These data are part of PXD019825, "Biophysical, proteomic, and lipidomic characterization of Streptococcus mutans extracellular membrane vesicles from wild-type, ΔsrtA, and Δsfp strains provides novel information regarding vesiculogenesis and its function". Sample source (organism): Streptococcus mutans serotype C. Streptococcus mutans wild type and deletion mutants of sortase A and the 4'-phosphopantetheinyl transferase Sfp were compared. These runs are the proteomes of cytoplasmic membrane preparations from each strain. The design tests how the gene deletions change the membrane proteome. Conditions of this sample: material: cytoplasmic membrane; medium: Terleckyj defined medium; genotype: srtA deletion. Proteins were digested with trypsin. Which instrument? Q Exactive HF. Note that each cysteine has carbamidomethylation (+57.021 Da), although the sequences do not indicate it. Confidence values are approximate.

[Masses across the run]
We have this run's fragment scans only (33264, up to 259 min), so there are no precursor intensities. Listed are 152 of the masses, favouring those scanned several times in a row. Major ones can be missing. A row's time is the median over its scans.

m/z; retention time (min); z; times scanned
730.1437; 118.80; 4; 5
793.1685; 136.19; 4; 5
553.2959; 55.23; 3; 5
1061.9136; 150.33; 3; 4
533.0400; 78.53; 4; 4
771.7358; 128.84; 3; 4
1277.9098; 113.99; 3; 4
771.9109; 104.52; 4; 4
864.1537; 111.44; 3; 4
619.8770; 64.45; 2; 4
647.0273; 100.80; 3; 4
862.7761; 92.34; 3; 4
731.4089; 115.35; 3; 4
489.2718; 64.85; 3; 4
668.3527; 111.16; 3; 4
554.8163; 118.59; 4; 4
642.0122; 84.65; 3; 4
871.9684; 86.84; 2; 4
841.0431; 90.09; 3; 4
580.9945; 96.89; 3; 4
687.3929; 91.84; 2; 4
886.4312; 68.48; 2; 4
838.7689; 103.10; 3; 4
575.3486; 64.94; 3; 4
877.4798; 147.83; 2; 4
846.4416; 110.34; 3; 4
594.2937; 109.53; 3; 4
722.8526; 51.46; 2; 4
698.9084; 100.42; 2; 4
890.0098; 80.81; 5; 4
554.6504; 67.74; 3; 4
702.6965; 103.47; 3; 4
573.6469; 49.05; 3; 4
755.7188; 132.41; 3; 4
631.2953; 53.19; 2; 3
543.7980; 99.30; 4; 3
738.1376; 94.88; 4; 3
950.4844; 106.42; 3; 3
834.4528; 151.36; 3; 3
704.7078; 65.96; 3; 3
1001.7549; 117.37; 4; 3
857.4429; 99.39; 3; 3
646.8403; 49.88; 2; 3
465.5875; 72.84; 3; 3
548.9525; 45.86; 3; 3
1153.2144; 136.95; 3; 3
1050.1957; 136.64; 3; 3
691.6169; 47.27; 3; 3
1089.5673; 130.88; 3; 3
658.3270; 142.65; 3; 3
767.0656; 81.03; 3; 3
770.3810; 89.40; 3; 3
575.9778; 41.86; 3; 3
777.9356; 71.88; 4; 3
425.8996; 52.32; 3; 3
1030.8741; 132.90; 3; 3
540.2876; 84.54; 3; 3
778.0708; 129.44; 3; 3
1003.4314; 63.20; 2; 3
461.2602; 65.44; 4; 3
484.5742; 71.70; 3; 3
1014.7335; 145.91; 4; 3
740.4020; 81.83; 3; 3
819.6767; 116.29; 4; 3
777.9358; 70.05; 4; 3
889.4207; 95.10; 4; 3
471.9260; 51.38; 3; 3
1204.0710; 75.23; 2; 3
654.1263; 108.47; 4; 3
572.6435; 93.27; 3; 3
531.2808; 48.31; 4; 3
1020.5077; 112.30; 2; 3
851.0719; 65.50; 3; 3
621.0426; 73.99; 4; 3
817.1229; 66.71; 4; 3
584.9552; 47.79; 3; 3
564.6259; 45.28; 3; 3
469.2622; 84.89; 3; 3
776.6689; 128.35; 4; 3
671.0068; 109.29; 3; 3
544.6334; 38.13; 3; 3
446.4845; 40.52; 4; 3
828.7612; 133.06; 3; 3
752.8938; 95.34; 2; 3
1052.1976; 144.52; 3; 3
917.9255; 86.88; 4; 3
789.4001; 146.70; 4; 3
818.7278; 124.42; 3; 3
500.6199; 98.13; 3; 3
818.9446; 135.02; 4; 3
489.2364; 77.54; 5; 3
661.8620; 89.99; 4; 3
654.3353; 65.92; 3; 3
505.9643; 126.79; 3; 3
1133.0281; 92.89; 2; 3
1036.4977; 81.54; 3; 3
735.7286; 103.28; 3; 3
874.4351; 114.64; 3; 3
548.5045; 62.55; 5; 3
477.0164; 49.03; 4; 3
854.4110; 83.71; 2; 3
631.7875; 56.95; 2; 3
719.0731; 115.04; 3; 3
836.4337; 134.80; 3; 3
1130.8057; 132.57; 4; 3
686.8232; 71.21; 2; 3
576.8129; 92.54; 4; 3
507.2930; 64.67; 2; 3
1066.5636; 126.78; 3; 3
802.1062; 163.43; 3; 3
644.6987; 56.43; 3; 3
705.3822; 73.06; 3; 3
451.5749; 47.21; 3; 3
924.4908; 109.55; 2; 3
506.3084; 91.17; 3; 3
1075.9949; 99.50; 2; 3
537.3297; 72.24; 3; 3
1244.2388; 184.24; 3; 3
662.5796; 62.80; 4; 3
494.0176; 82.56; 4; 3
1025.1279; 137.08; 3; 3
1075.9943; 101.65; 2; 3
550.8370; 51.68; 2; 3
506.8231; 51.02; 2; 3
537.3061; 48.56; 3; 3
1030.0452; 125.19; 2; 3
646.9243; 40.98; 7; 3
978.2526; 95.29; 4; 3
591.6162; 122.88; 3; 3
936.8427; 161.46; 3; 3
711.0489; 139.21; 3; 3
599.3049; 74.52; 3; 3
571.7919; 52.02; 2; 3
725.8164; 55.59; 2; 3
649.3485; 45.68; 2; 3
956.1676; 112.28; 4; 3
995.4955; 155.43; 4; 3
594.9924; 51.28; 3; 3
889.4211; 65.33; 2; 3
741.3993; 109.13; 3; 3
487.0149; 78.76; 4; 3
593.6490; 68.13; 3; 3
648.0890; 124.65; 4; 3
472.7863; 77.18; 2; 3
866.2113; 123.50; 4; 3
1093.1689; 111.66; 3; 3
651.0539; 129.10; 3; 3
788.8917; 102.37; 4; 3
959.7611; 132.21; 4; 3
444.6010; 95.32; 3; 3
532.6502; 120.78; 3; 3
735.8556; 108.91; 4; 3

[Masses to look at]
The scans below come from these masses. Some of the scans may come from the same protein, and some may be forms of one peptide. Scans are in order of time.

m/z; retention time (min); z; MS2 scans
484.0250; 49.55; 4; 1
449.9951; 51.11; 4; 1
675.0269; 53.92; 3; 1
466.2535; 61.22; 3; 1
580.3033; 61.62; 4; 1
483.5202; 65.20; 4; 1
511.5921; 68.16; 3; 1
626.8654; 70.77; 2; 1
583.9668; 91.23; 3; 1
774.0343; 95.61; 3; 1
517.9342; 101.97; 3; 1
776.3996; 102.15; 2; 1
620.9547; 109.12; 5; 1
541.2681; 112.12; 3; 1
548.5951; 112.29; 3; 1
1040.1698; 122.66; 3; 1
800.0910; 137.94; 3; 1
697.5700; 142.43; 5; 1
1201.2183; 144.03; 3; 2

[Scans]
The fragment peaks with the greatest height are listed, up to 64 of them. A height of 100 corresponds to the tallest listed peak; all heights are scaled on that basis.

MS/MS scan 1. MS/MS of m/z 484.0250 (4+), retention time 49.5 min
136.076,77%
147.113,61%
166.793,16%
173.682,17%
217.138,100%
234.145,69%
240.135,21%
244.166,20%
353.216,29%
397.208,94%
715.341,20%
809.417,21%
Ions assigned: 136.076 imm(Y), 147.113 y(1), 234.145 y(2), 240.135 b(2)-NH3, 353.216 b(3)-NH3, 397.208 y(3)
Putative IDs:
#1 QKIIENNKDILNLYSK (confidence 60%)
From: SMEK domain-containing protein (SMU_1773c, Q8DSK8), if the peptide is right

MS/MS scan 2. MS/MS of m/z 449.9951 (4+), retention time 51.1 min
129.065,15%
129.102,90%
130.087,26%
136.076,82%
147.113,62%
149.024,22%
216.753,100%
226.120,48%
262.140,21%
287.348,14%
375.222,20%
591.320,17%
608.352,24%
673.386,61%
Ions assigned: 129.102 y(1)-H2O, 130.087 y(1)-NH3, 136.076 imm(Y), 147.113 y(1), 262.140 y(2), 375.222 y(3), 591.320 b(5), 673.386 y(6)
Putative IDs:
#1 RISAYKEEFQAVIDK (confidence 90%)
From: ABC transporter ATP-binding protein (IGS65_001430, A0AAX1K469)

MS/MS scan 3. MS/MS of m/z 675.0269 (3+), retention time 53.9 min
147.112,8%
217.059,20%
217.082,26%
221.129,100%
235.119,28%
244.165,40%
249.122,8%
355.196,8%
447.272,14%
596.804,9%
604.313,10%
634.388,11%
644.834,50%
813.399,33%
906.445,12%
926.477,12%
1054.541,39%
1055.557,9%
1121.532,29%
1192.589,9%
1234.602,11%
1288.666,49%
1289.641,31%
Ions assigned: 147.112 y(1), 244.165 y(2), 355.196 y(3)-NH3, 447.272 internal-PVLH, 604.313 y(5), 634.388 b(6)-H2O, 906.445 y(8), 1121.532 y(10), 1234.602 y(11)
Putative IDs:
#1 QTLPVLHISQSSQTMQPK (confidence 90%)
From: Putative two-component membrane permease complex subunit SMU_746c (SMU_746c, Q8DUY4)

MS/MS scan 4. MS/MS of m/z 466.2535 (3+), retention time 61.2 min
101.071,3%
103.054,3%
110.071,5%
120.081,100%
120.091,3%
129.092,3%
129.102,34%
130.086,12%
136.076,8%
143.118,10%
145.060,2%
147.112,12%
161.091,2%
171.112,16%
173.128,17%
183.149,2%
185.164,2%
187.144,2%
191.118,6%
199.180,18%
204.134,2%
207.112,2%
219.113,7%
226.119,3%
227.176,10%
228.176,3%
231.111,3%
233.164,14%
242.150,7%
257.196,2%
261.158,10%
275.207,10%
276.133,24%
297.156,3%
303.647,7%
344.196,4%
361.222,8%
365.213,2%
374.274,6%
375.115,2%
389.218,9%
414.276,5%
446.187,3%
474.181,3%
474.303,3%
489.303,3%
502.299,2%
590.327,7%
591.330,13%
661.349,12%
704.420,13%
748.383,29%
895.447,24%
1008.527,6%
Ions assigned: 120.081 imm(F), 129.102 y(1)-H2O, 130.086 y(1)-NH3, 143.118 a(2), 145.060 internal-SG, 147.112 y(1), 171.112 b(2), 191.118 internal-AF-CO, 219.113 internal-AF, 233.164 internal-FL-CO, 242.150 b(3), 257.196 y(2)-H2O, 261.158 internal-FL, 275.207 y(2), 276.133 internal-GAF, 361.222 a(4), 374.274 y(3), 375.115 internal-SGDD, 389.218 b(4), 474.303 a(5), 489.303 y(4), 502.299 b(5), 661.349 y(6), 748.383 y(7), 895.447 y(8), 1008.527 y(9)
Putative IDs:
#1 LGAFLFSGDDVKK (confidence 99%)
From: ABC transporter, ATP-binding protein (SMU_1431c, Q8DTC1)

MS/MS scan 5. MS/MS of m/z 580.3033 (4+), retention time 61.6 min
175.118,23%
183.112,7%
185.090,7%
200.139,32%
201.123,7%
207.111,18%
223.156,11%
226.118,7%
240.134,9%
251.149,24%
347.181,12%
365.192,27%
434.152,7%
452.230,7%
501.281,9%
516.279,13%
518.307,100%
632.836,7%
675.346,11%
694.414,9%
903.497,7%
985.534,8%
Ions assigned: 175.118 y(1), 185.090 internal-PS, 200.139 a(2), 223.156 internal-LH-CO, 251.149 internal-LH, 347.181 b(3)-H2O, 365.192 b(3), 501.281 y(4)-NH3, 518.307 y(4), 675.346 y(11)++, 903.497 y(7)
Putative IDs:
#1 NLHLFTDKPSFDEQKPFVR (confidence 90%)
From: Cystathionine beta-lyase (SMU_1475c, Q8DT89)

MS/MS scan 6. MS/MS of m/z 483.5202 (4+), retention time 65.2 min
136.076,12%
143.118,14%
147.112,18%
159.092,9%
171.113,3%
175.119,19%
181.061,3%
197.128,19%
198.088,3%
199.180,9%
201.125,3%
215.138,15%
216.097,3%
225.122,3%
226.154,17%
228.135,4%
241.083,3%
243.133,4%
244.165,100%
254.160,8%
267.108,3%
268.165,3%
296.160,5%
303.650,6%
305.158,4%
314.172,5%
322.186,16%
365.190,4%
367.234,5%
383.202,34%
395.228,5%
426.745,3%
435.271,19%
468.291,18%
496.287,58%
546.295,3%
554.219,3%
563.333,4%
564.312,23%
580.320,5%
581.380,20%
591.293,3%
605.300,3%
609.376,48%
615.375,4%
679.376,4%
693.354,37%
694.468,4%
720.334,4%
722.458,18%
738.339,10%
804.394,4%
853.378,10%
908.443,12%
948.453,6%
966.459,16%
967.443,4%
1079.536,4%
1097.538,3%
Ions assigned: 147.112 y(1), 226.154 y(2)-H2O, 244.165 y(2), 254.160 b(2), 267.108 internal-EH, 365.190 b(3)-H2O, 383.202 b(3), 468.291 a(4), 496.287 b(4), 609.376 b(5), 722.458 b(6)
Putative IDs:
#1 RPELLLLDEHTAALDPK (confidence 90%)
From: ABC transporter ATP-binding protein (IGS65_001430, A0AAX1K469)
Another precursor seems to contribute: ELAVQSQEELFR (3+, m/z 483.58): 175.119 y(1), 243.133 b(2), 314.172 b(3), 322.186 y(2), 435.271 y(3), 564.312 y(4), 693.354 y(5), 908.443 y(7)

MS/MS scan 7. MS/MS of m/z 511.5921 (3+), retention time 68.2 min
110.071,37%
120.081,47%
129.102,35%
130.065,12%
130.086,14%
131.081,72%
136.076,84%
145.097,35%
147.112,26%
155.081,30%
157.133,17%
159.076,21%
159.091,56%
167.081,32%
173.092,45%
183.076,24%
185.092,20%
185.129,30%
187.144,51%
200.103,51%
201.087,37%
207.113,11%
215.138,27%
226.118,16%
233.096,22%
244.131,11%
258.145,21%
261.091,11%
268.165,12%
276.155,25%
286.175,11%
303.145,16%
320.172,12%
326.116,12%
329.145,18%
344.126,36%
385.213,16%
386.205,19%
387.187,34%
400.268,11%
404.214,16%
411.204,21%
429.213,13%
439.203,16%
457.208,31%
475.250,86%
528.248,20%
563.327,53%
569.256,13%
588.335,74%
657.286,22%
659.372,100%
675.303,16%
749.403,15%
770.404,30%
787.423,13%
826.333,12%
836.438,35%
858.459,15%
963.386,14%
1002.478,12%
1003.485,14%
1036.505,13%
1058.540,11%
Ions assigned: 129.102 y(1)-H2O, 130.086 y(1)-NH3, 147.112 y(1), 233.096 a(2), 258.145 y(2)-H2O, 261.091 b(2), 268.165 internal-TLA-H2O, 276.155 y(2), 286.175 internal-TLA, 329.145 internal-EAQ, 344.126 b(3)-H2O, 385.213 y(7)-H2O++, 386.205 y(3)-H2O, 387.187 y(3)-NH3, 404.214 y(3), 457.208 b(4)-H2O, 475.250 y(4), 528.248 b(5)-H2O, 588.335 y(5), 657.286 b(6)-H2O, 659.372 y(6), 675.303 b(6), 770.404 y(7)-NH3, 787.423 y(7), 858.459 y(8), 1058.540 y(10)
Putative IDs:
#1 EMTLAEAQALAQEK (confidence 99%)
From: Lysine--tRNA ligase (lysS, Q8DUW8)
Another precursor seems to contribute: SAQSFEHVDHYLTAESWYRPK (5+, m/z 511.05): 159.076 b(2), 400.268 y(3), 563.327 y(4), 749.403 y(5), 836.438 y(6)

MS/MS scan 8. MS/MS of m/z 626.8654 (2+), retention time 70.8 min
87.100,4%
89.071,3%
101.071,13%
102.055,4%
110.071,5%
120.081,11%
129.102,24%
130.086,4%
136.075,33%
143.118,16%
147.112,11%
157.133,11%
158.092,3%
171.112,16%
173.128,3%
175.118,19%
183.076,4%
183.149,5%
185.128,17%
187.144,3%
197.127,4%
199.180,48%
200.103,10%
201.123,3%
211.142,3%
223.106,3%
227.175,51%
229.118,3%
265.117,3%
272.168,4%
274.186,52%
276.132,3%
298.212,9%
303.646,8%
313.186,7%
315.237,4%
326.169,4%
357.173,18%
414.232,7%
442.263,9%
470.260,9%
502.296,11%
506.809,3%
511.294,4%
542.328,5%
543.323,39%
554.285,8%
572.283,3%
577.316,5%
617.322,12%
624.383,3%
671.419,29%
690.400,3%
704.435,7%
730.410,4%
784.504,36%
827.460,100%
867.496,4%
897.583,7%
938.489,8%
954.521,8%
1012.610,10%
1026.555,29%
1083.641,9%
Ions assigned: 101.071 imm(Q), 157.133 internal-LA-CO, 158.092 y(1)-NH3, 175.118 y(1), 183.149 internal-PI-CO, 185.128 internal-LA, 199.180 a(2), 200.103 internal-AQ, 201.123 internal-ID-CO, 211.142 internal-PI, 227.175 b(2), 229.118 internal-ID, 274.186 y(2), 298.212 b(3), 313.186 internal-LAQ, 326.169 internal-PID, 414.232 y(7)++, 502.296 y(4), 617.322 y(5), 730.410 y(6), 827.460 y(7), 938.489 y(8)-NH3, 1026.555 y(9)
Putative IDs:
#1 ILAQPIDLDVR (confidence 99%)
From: ABC transporter, ATP-binding protein (SMU_1431c, Q8DTC1)
Another precursor seems to contribute: GLADIIKPALSR (2+, m/z 627.38): 171.112 b(2), 357.173 b(4), 470.260 b(5), 543.323 y(5), 671.419 y(6), 784.504 y(7), 897.583 y(8), 1012.610 y(9), 1083.641 y(10)

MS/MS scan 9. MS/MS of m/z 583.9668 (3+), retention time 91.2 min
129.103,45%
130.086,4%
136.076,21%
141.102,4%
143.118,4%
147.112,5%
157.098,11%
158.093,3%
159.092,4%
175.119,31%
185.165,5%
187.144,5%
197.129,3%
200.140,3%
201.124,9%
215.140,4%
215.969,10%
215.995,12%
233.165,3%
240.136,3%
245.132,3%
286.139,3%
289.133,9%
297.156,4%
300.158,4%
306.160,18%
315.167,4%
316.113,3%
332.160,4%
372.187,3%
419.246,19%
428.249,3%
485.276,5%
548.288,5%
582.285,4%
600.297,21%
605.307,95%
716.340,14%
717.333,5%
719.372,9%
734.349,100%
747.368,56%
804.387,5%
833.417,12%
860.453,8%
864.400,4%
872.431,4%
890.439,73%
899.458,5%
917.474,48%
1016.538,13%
Ions assigned: 129.103 internal-GV-CO, 157.098 internal-GV, 158.093 y(1)-NH3, 175.119 y(1), 200.140 b(2), 245.132 internal-IM, 286.139 internal-DIG, 289.133 y(2)-NH3, 297.156 b(3)-H2O, 300.158 internal-ADI, 306.160 y(2), 315.167 b(3), 316.113 internal-EGE, 419.246 y(3), 428.249 b(4), 485.276 b(5), 548.288 y(4), 582.285 b(6)-H2O, 600.297 b(6), 605.307 y(5), 716.340 y(6)-H2O, 717.333 y(6)-NH3, 719.372 a(7), 734.349 y(6), 747.368 b(7), 833.417 y(7), 860.453 b(8), 872.431 y(8)-H2O, 890.439 y(8), 899.458 b(9)-H2O, 917.474 b(9), 1016.538 b(10)
Putative IDs:
#1 KADIGDFLGVEGEIMR (confidence 99%)
From: Lysine--tRNA ligase (lysS, Q8DUW8)

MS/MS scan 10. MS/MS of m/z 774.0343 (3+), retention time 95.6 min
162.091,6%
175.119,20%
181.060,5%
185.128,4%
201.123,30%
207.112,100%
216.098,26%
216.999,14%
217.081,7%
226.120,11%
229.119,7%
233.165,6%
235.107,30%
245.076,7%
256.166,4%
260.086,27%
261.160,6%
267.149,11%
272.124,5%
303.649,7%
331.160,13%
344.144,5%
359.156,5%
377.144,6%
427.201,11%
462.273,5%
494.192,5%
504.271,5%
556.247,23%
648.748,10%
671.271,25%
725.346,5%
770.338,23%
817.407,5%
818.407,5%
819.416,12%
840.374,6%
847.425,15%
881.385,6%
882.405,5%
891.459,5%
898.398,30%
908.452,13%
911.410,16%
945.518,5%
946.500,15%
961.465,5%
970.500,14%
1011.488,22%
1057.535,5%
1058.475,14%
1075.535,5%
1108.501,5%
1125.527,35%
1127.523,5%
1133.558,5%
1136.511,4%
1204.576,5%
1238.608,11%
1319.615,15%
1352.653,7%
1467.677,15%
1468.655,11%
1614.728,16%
Ions assigned: 175.119 y(1), 207.112 a(2), 217.081 internal-DE-CO, 233.165 internal-LF-CO, 235.107 b(2), 245.076 internal-DE, 260.086 internal-SGD, 261.160 internal-LF, 272.124 internal-GDV, 344.144 internal-VDE, 359.156 internal-SGDV, 377.144 internal-FDN, 427.201 y(3), 494.192 b(5), 556.247 y(4), 671.271 y(5), 725.346 y(12)-H2O++, 770.338 y(6), 881.385 y(7)-NH3, 898.398 y(7), 1011.488 y(8), 1108.501 y(9)-NH3, 1125.527 y(9), 1238.608 y(10), 1352.653 y(11), 1467.677 y(12), 1614.728 y(13)
Putative IDs:
#1 SFSGDVLFDNINLQVDEHDR (confidence 99%)
From: ABC transporter, ATP-binding protein (SMU_1431c, Q8DTC1)

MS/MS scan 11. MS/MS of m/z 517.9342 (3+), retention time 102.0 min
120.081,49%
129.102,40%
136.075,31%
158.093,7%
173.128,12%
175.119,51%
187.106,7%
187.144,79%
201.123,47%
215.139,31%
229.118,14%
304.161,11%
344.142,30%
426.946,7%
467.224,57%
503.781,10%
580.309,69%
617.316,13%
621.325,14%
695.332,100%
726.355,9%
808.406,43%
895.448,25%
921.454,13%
Ions assigned: 136.075 imm(Y), 158.093 y(1)-NH3, 173.128 internal-SL-CO, 175.119 y(1), 187.106 internal-VS, 187.144 a(2), 201.123 internal-SL, 215.139 b(2), 229.118 internal-LD, 304.161 y(2), 344.142 internal-LDD, 467.224 y(3), 580.309 y(4), 695.332 y(5), 895.448 y(7)
Putative IDs:
#1 TILDDVSLDIYER (confidence 99%)
From: ABC transporter ATP-binding protein (IGS65_001430, A0AAX1K469)

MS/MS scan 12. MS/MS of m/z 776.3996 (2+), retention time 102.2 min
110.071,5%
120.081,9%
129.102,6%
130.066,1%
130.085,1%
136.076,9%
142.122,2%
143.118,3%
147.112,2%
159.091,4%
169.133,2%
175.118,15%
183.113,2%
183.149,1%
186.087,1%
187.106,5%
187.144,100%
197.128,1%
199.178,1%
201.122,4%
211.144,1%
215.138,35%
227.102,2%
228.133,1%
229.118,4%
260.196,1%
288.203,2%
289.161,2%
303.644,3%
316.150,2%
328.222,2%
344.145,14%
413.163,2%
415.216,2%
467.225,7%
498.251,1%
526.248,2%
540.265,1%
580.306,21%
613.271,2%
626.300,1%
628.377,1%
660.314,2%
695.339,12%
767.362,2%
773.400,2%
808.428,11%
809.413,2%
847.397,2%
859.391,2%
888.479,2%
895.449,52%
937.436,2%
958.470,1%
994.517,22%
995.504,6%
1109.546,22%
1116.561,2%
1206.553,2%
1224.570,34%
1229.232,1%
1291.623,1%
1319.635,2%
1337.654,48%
Same neutral mass as scan 11, in a different charge state and at about the same time. Shared peaks include that scan's b(2), y(1), y(3), y(4), y(5) and y(7).
Ions assigned: 136.076 imm(Y), 175.118 y(1), 183.113 internal-SL-H2O, 187.106 internal-VS, 187.144 a(2), 197.128 b(2)-H2O, 201.122 internal-SL, 215.138 b(2), 229.118 internal-LD, 316.150 internal-SLD, 328.222 b(3), 344.145 internal-LDD, 415.216 internal-DVSL, 467.225 y(3), 540.265 b(5)-H2O, 580.306 y(4), 695.339 y(5), 895.449 y(7), 994.517 y(8), 1109.546 y(9), 1206.553 y(10)-H2O, 1224.570 y(10), 1319.635 y(11)-H2O, 1337.654 y(11)
Putative IDs:
#1 TILDDVSLDIYER (confidence 99%)
From: ABC transporter ATP-binding protein (IGS65_001430, A0AAX1K469)

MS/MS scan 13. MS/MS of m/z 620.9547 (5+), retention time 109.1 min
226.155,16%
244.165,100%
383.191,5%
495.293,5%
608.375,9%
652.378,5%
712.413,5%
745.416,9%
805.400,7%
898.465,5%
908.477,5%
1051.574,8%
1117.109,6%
Ions assigned: 226.155 y(2)-H2O, 244.165 y(2), 383.191 b(4)-NH3, 495.293 b(5)-H2O, 608.375 b(6)-H2O, 712.413 b(13)++
Putative IDs:
#1 QALSLLMATIKRPELLLLDEHTAALDPK (confidence 60%)
From: ABC transporter ATP-binding protein (IGS65_001430, A0AAX1K469), if the peptide is right

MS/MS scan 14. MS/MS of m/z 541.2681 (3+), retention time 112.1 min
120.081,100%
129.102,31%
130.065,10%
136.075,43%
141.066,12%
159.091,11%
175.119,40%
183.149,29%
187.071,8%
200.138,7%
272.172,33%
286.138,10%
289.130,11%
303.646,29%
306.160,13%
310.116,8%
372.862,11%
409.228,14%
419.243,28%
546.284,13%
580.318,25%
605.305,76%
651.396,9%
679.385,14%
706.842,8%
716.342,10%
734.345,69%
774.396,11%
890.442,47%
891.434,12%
Against scan 9, this peptide measures about 128.10 Da lighter. Shared peaks include that scan's y(1), y(2), y(3), y(5), y(6) and y(8). Moved by the same mass: scan 9's b(3) to 187.071 (b(2) here).
Ions assigned: 120.081 imm(F), 175.119 y(1), 187.071 b(2), 286.138 internal-DIG, 289.130 y(2)-NH3, 306.160 y(2), 419.243 y(3), 605.305 y(5), 716.342 y(6)-H2O, 734.345 y(6), 890.442 y(8)
Putative IDs:
#1 ADIGDFLGVEGEIMR (confidence 99%)
From: Lysine--tRNA ligase (lysS, Q8DUW8)

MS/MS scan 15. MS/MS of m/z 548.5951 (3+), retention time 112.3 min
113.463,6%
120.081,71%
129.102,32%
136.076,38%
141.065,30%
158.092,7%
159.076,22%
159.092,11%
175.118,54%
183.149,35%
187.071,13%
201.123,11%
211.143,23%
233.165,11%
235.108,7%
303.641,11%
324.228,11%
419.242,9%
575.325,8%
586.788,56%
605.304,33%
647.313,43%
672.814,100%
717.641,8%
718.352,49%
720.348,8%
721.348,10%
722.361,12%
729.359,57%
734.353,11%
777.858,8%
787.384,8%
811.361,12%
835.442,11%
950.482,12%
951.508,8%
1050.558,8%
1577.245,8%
Compared with scan 14, this peptide measures about 21.98 Da heavier. The peaks in common include scan 14's b(2), y(1), y(3), y(5) and y(6).
Ions assigned: 120.081 imm(F), 158.092 y(1)-NH3, 159.076 a(2), 175.118 y(1), 187.071 b(2), 419.242 y(3), 605.304 y(5), 672.814 y(12)++, 720.348 y(13)-H2O++, 729.359 y(13)++, 734.353 y(6), 777.858 y(14)-H2O++, 811.361 b(8)
Putative IDs:
#1 ADIGDFLGVEGEIMR and a sodium ion in place of a proton (+21.982 Da), position not fixed by the fragments (confidence 90%)
From: Lysine--tRNA ligase (lysS, Q8DUW8)

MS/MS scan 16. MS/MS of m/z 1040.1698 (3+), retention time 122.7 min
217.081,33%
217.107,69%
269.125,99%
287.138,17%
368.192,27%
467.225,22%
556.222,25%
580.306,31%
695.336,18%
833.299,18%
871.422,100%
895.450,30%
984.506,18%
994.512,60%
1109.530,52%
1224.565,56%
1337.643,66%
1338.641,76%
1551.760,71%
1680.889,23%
Ions assigned: 269.125 b(3)-H2O, 287.138 b(3), 368.192 b(4)-H2O, 467.225 y(3), 580.306 y(4), 695.336 y(5), 895.450 y(7), 994.512 y(8), 1109.530 y(9), 1224.565 y(10), 1337.643 y(11), 1338.641 y(11) iso1, 1551.760 y(13)
Putative IDs:
#1 NATVQVNN[Deamidated]GFDDYKTILDDVSLDIYER (confidence 40%)
#2 NATVQVNNGFDDYKTILDDVSLDIYER as its M+1 isotope (confidence 40%)
#3 NATVQVN[Deamidated]NGFDDYKTILDDVSLDIYER (confidence 10%)
The extra dalton could be deamidation or an isotope peak.
From: ABC transporter ATP-binding protein (IGS65_001430, A0AAX1K469)

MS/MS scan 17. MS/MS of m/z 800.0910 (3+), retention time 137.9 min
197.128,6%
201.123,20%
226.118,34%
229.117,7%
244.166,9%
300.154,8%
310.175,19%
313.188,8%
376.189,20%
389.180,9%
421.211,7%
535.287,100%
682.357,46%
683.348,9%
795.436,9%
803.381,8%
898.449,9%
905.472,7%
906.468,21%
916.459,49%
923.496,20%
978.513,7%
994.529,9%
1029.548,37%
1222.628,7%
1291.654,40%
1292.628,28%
Ions assigned: 201.123 internal-SL, 226.118 internal-PQ, 229.117 internal-DL, 300.154 internal-DLA, 310.175 y(2), 313.188 internal-LAQ, 389.180 internal-PQY, 421.211 y(3)-NH3, 535.287 y(4), 682.357 y(5), 795.436 y(6), 803.381 b(7), 898.449 b(8)-H2O, 906.468 y(7)-NH3, 916.459 b(8), 923.496 y(7), 994.529 y(8), 1029.548 b(9), 1222.628 y(10), 1291.654 b(11)
Putative IDs:
#1 KEEITDSLLFDLAQIFPQYK (confidence 99%)
From: Cystathionine beta-lyase (SMU_1475c, Q8DT89)

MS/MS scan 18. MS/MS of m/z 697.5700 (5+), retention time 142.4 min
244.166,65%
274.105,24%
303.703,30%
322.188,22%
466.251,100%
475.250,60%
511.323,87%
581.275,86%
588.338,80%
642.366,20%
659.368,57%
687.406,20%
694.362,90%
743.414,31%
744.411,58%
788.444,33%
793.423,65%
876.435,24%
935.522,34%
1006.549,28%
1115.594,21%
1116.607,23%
Compared with scan 7, the neutral mass is about 1951.06 Da heavier. The peaks in common include scan 7's y(4), y(5) and y(6).
Ions assigned: 322.188 b(3), 475.250 y(4), 588.338 y(5), 659.368 y(6), 694.362 b(18)+++
Putative IDs:
#1 AHIVDLIKEVTGVDFWKEMTLAEAQALAQEK (confidence 60%)
From: Lysine--tRNA ligase (lysS, Q8DUW8), if the peptide is right

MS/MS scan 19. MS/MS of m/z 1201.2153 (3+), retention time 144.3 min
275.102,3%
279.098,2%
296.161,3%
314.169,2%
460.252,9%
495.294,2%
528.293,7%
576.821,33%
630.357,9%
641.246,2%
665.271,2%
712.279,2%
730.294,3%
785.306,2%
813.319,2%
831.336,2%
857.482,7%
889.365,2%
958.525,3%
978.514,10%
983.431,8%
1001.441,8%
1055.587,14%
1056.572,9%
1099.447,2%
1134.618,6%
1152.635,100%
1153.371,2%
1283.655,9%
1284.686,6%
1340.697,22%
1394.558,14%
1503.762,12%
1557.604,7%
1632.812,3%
Ions assigned: 279.098 internal-DY, 296.161 internal-PPT, 314.169 internal-EAL, 460.252 y(4), 528.293 y(11)++, 576.821 y(12)++, 630.357 y(6), 641.246 b(6)-H2O, 712.279 b(7)-H2O, 730.294 b(7), 813.319 b(8)-H2O, 831.336 b(8), 857.482 y(9), 958.525 y(10), 983.431 b(10)-H2O, 1001.441 b(10), 1055.587 y(11), 1134.618 y(12)-H2O, 1152.635 y(12), 1340.697 y(14), 1394.558 b(13), 1503.762 y(15), 1632.812 y(16)
Putative IDs:
#1 ELGDDEATGIDYDYVEALEYGMPPTGGLGIGIDR (confidence 90%)
From: Lysine--tRNA ligase (lysS, Q8DUW8)

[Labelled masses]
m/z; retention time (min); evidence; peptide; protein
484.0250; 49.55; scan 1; QKIIENNKDILNLYSK (uncertain); SMEK domain-containing protein (Q8DSK8), if the peptide is right
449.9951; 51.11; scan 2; RISAYKEEFQAVIDK; ABC transporter ATP-binding protein (A0AAX1K469)
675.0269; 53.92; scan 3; QTLPVLHISQSSQTMQPK; SMU_746c
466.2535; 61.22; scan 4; LGAFLFSGDDVKK; ABC transporter, ATP-binding protein (Q8DTC1)
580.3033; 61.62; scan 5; NLHLFTDKPSFDEQKPFVR; Cystathionine beta-lyase (Q8DT89)
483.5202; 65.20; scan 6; RPELLLLDEHTAALDPK; ABC transporter ATP-binding protein (A0AAX1K469)
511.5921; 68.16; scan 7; EMTLAEAQALAQEK; lysS
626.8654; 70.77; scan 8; ILAQPIDLDVR; ABC transporter, ATP-binding protein (Q8DTC1)
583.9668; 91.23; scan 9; KADIGDFLGVEGEIMR; lysS
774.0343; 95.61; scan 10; SFSGDVLFDNINLQVDEHDR; ABC transporter, ATP-binding protein (Q8DTC1)
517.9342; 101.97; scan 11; TILDDVSLDIYER; ABC transporter ATP-binding protein (A0AAX1K469)
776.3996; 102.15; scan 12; TILDDVSLDIYER; ABC transporter ATP-binding protein (A0AAX1K469)
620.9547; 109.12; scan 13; QALSLLMATIKRPELLLLDEHTAALDPK (uncertain); ABC transporter ATP-binding protein (A0AAX1K469), if the peptide is right
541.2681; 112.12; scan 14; ADIGDFLGVEGEIMR; lysS
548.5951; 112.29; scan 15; ADIGDFLGVEGEIMR + a sodium ion in place of a proton (+21.982 Da) (site open); lysS
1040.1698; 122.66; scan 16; NATVQVNN[Deamidated]GFDDYKTILDDVSLDIYER (uncertain); ABC transporter ATP-binding protein (A0AAX1K469)
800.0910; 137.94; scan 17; KEEITDSLLFDLAQIFPQYK; Cystathionine beta-lyase (Q8DT89)
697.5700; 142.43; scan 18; AHIVDLIKEVTGVDFWKEMTLAEAQALAQEK (uncertain); lysS, if the peptide is right
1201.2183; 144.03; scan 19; ELGDDEATGIDYDYVEALEYGMPPTGGLGIGIDR; lysS

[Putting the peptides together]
- Scans 2, 6, 11, 12 and 16: 4 peptides of ABC transporter ATP-binding protein (IGS65_001430, A0AAX1K469). These scans cover residues 9-35, 122-136 and 169-185 of its 252 residues. Scan 13 may belong here too.
- Scans 4, 8 and 10: 3 peptides of ABC transporter, ATP-binding protein (SMU_1431c, Q8DTC1). These scans cover residues 12-31, 340-350 and 427-439 of its 637 residues.
- Scans 5 and 17: 2 peptides of Cystathionine beta-lyase (SMU_1475c, Q8DT89). These scans cover residues 70-88 and 114-133 of its 211 residues.
- Scans 7, 9, 14, 15 and 19: 4 peptides of Lysine--tRNA ligase (lysS, Q8DUW8). These scans cover residues 109-124, 338-351 and 442-475 of its 496 residues. Scan 18 may belong here too.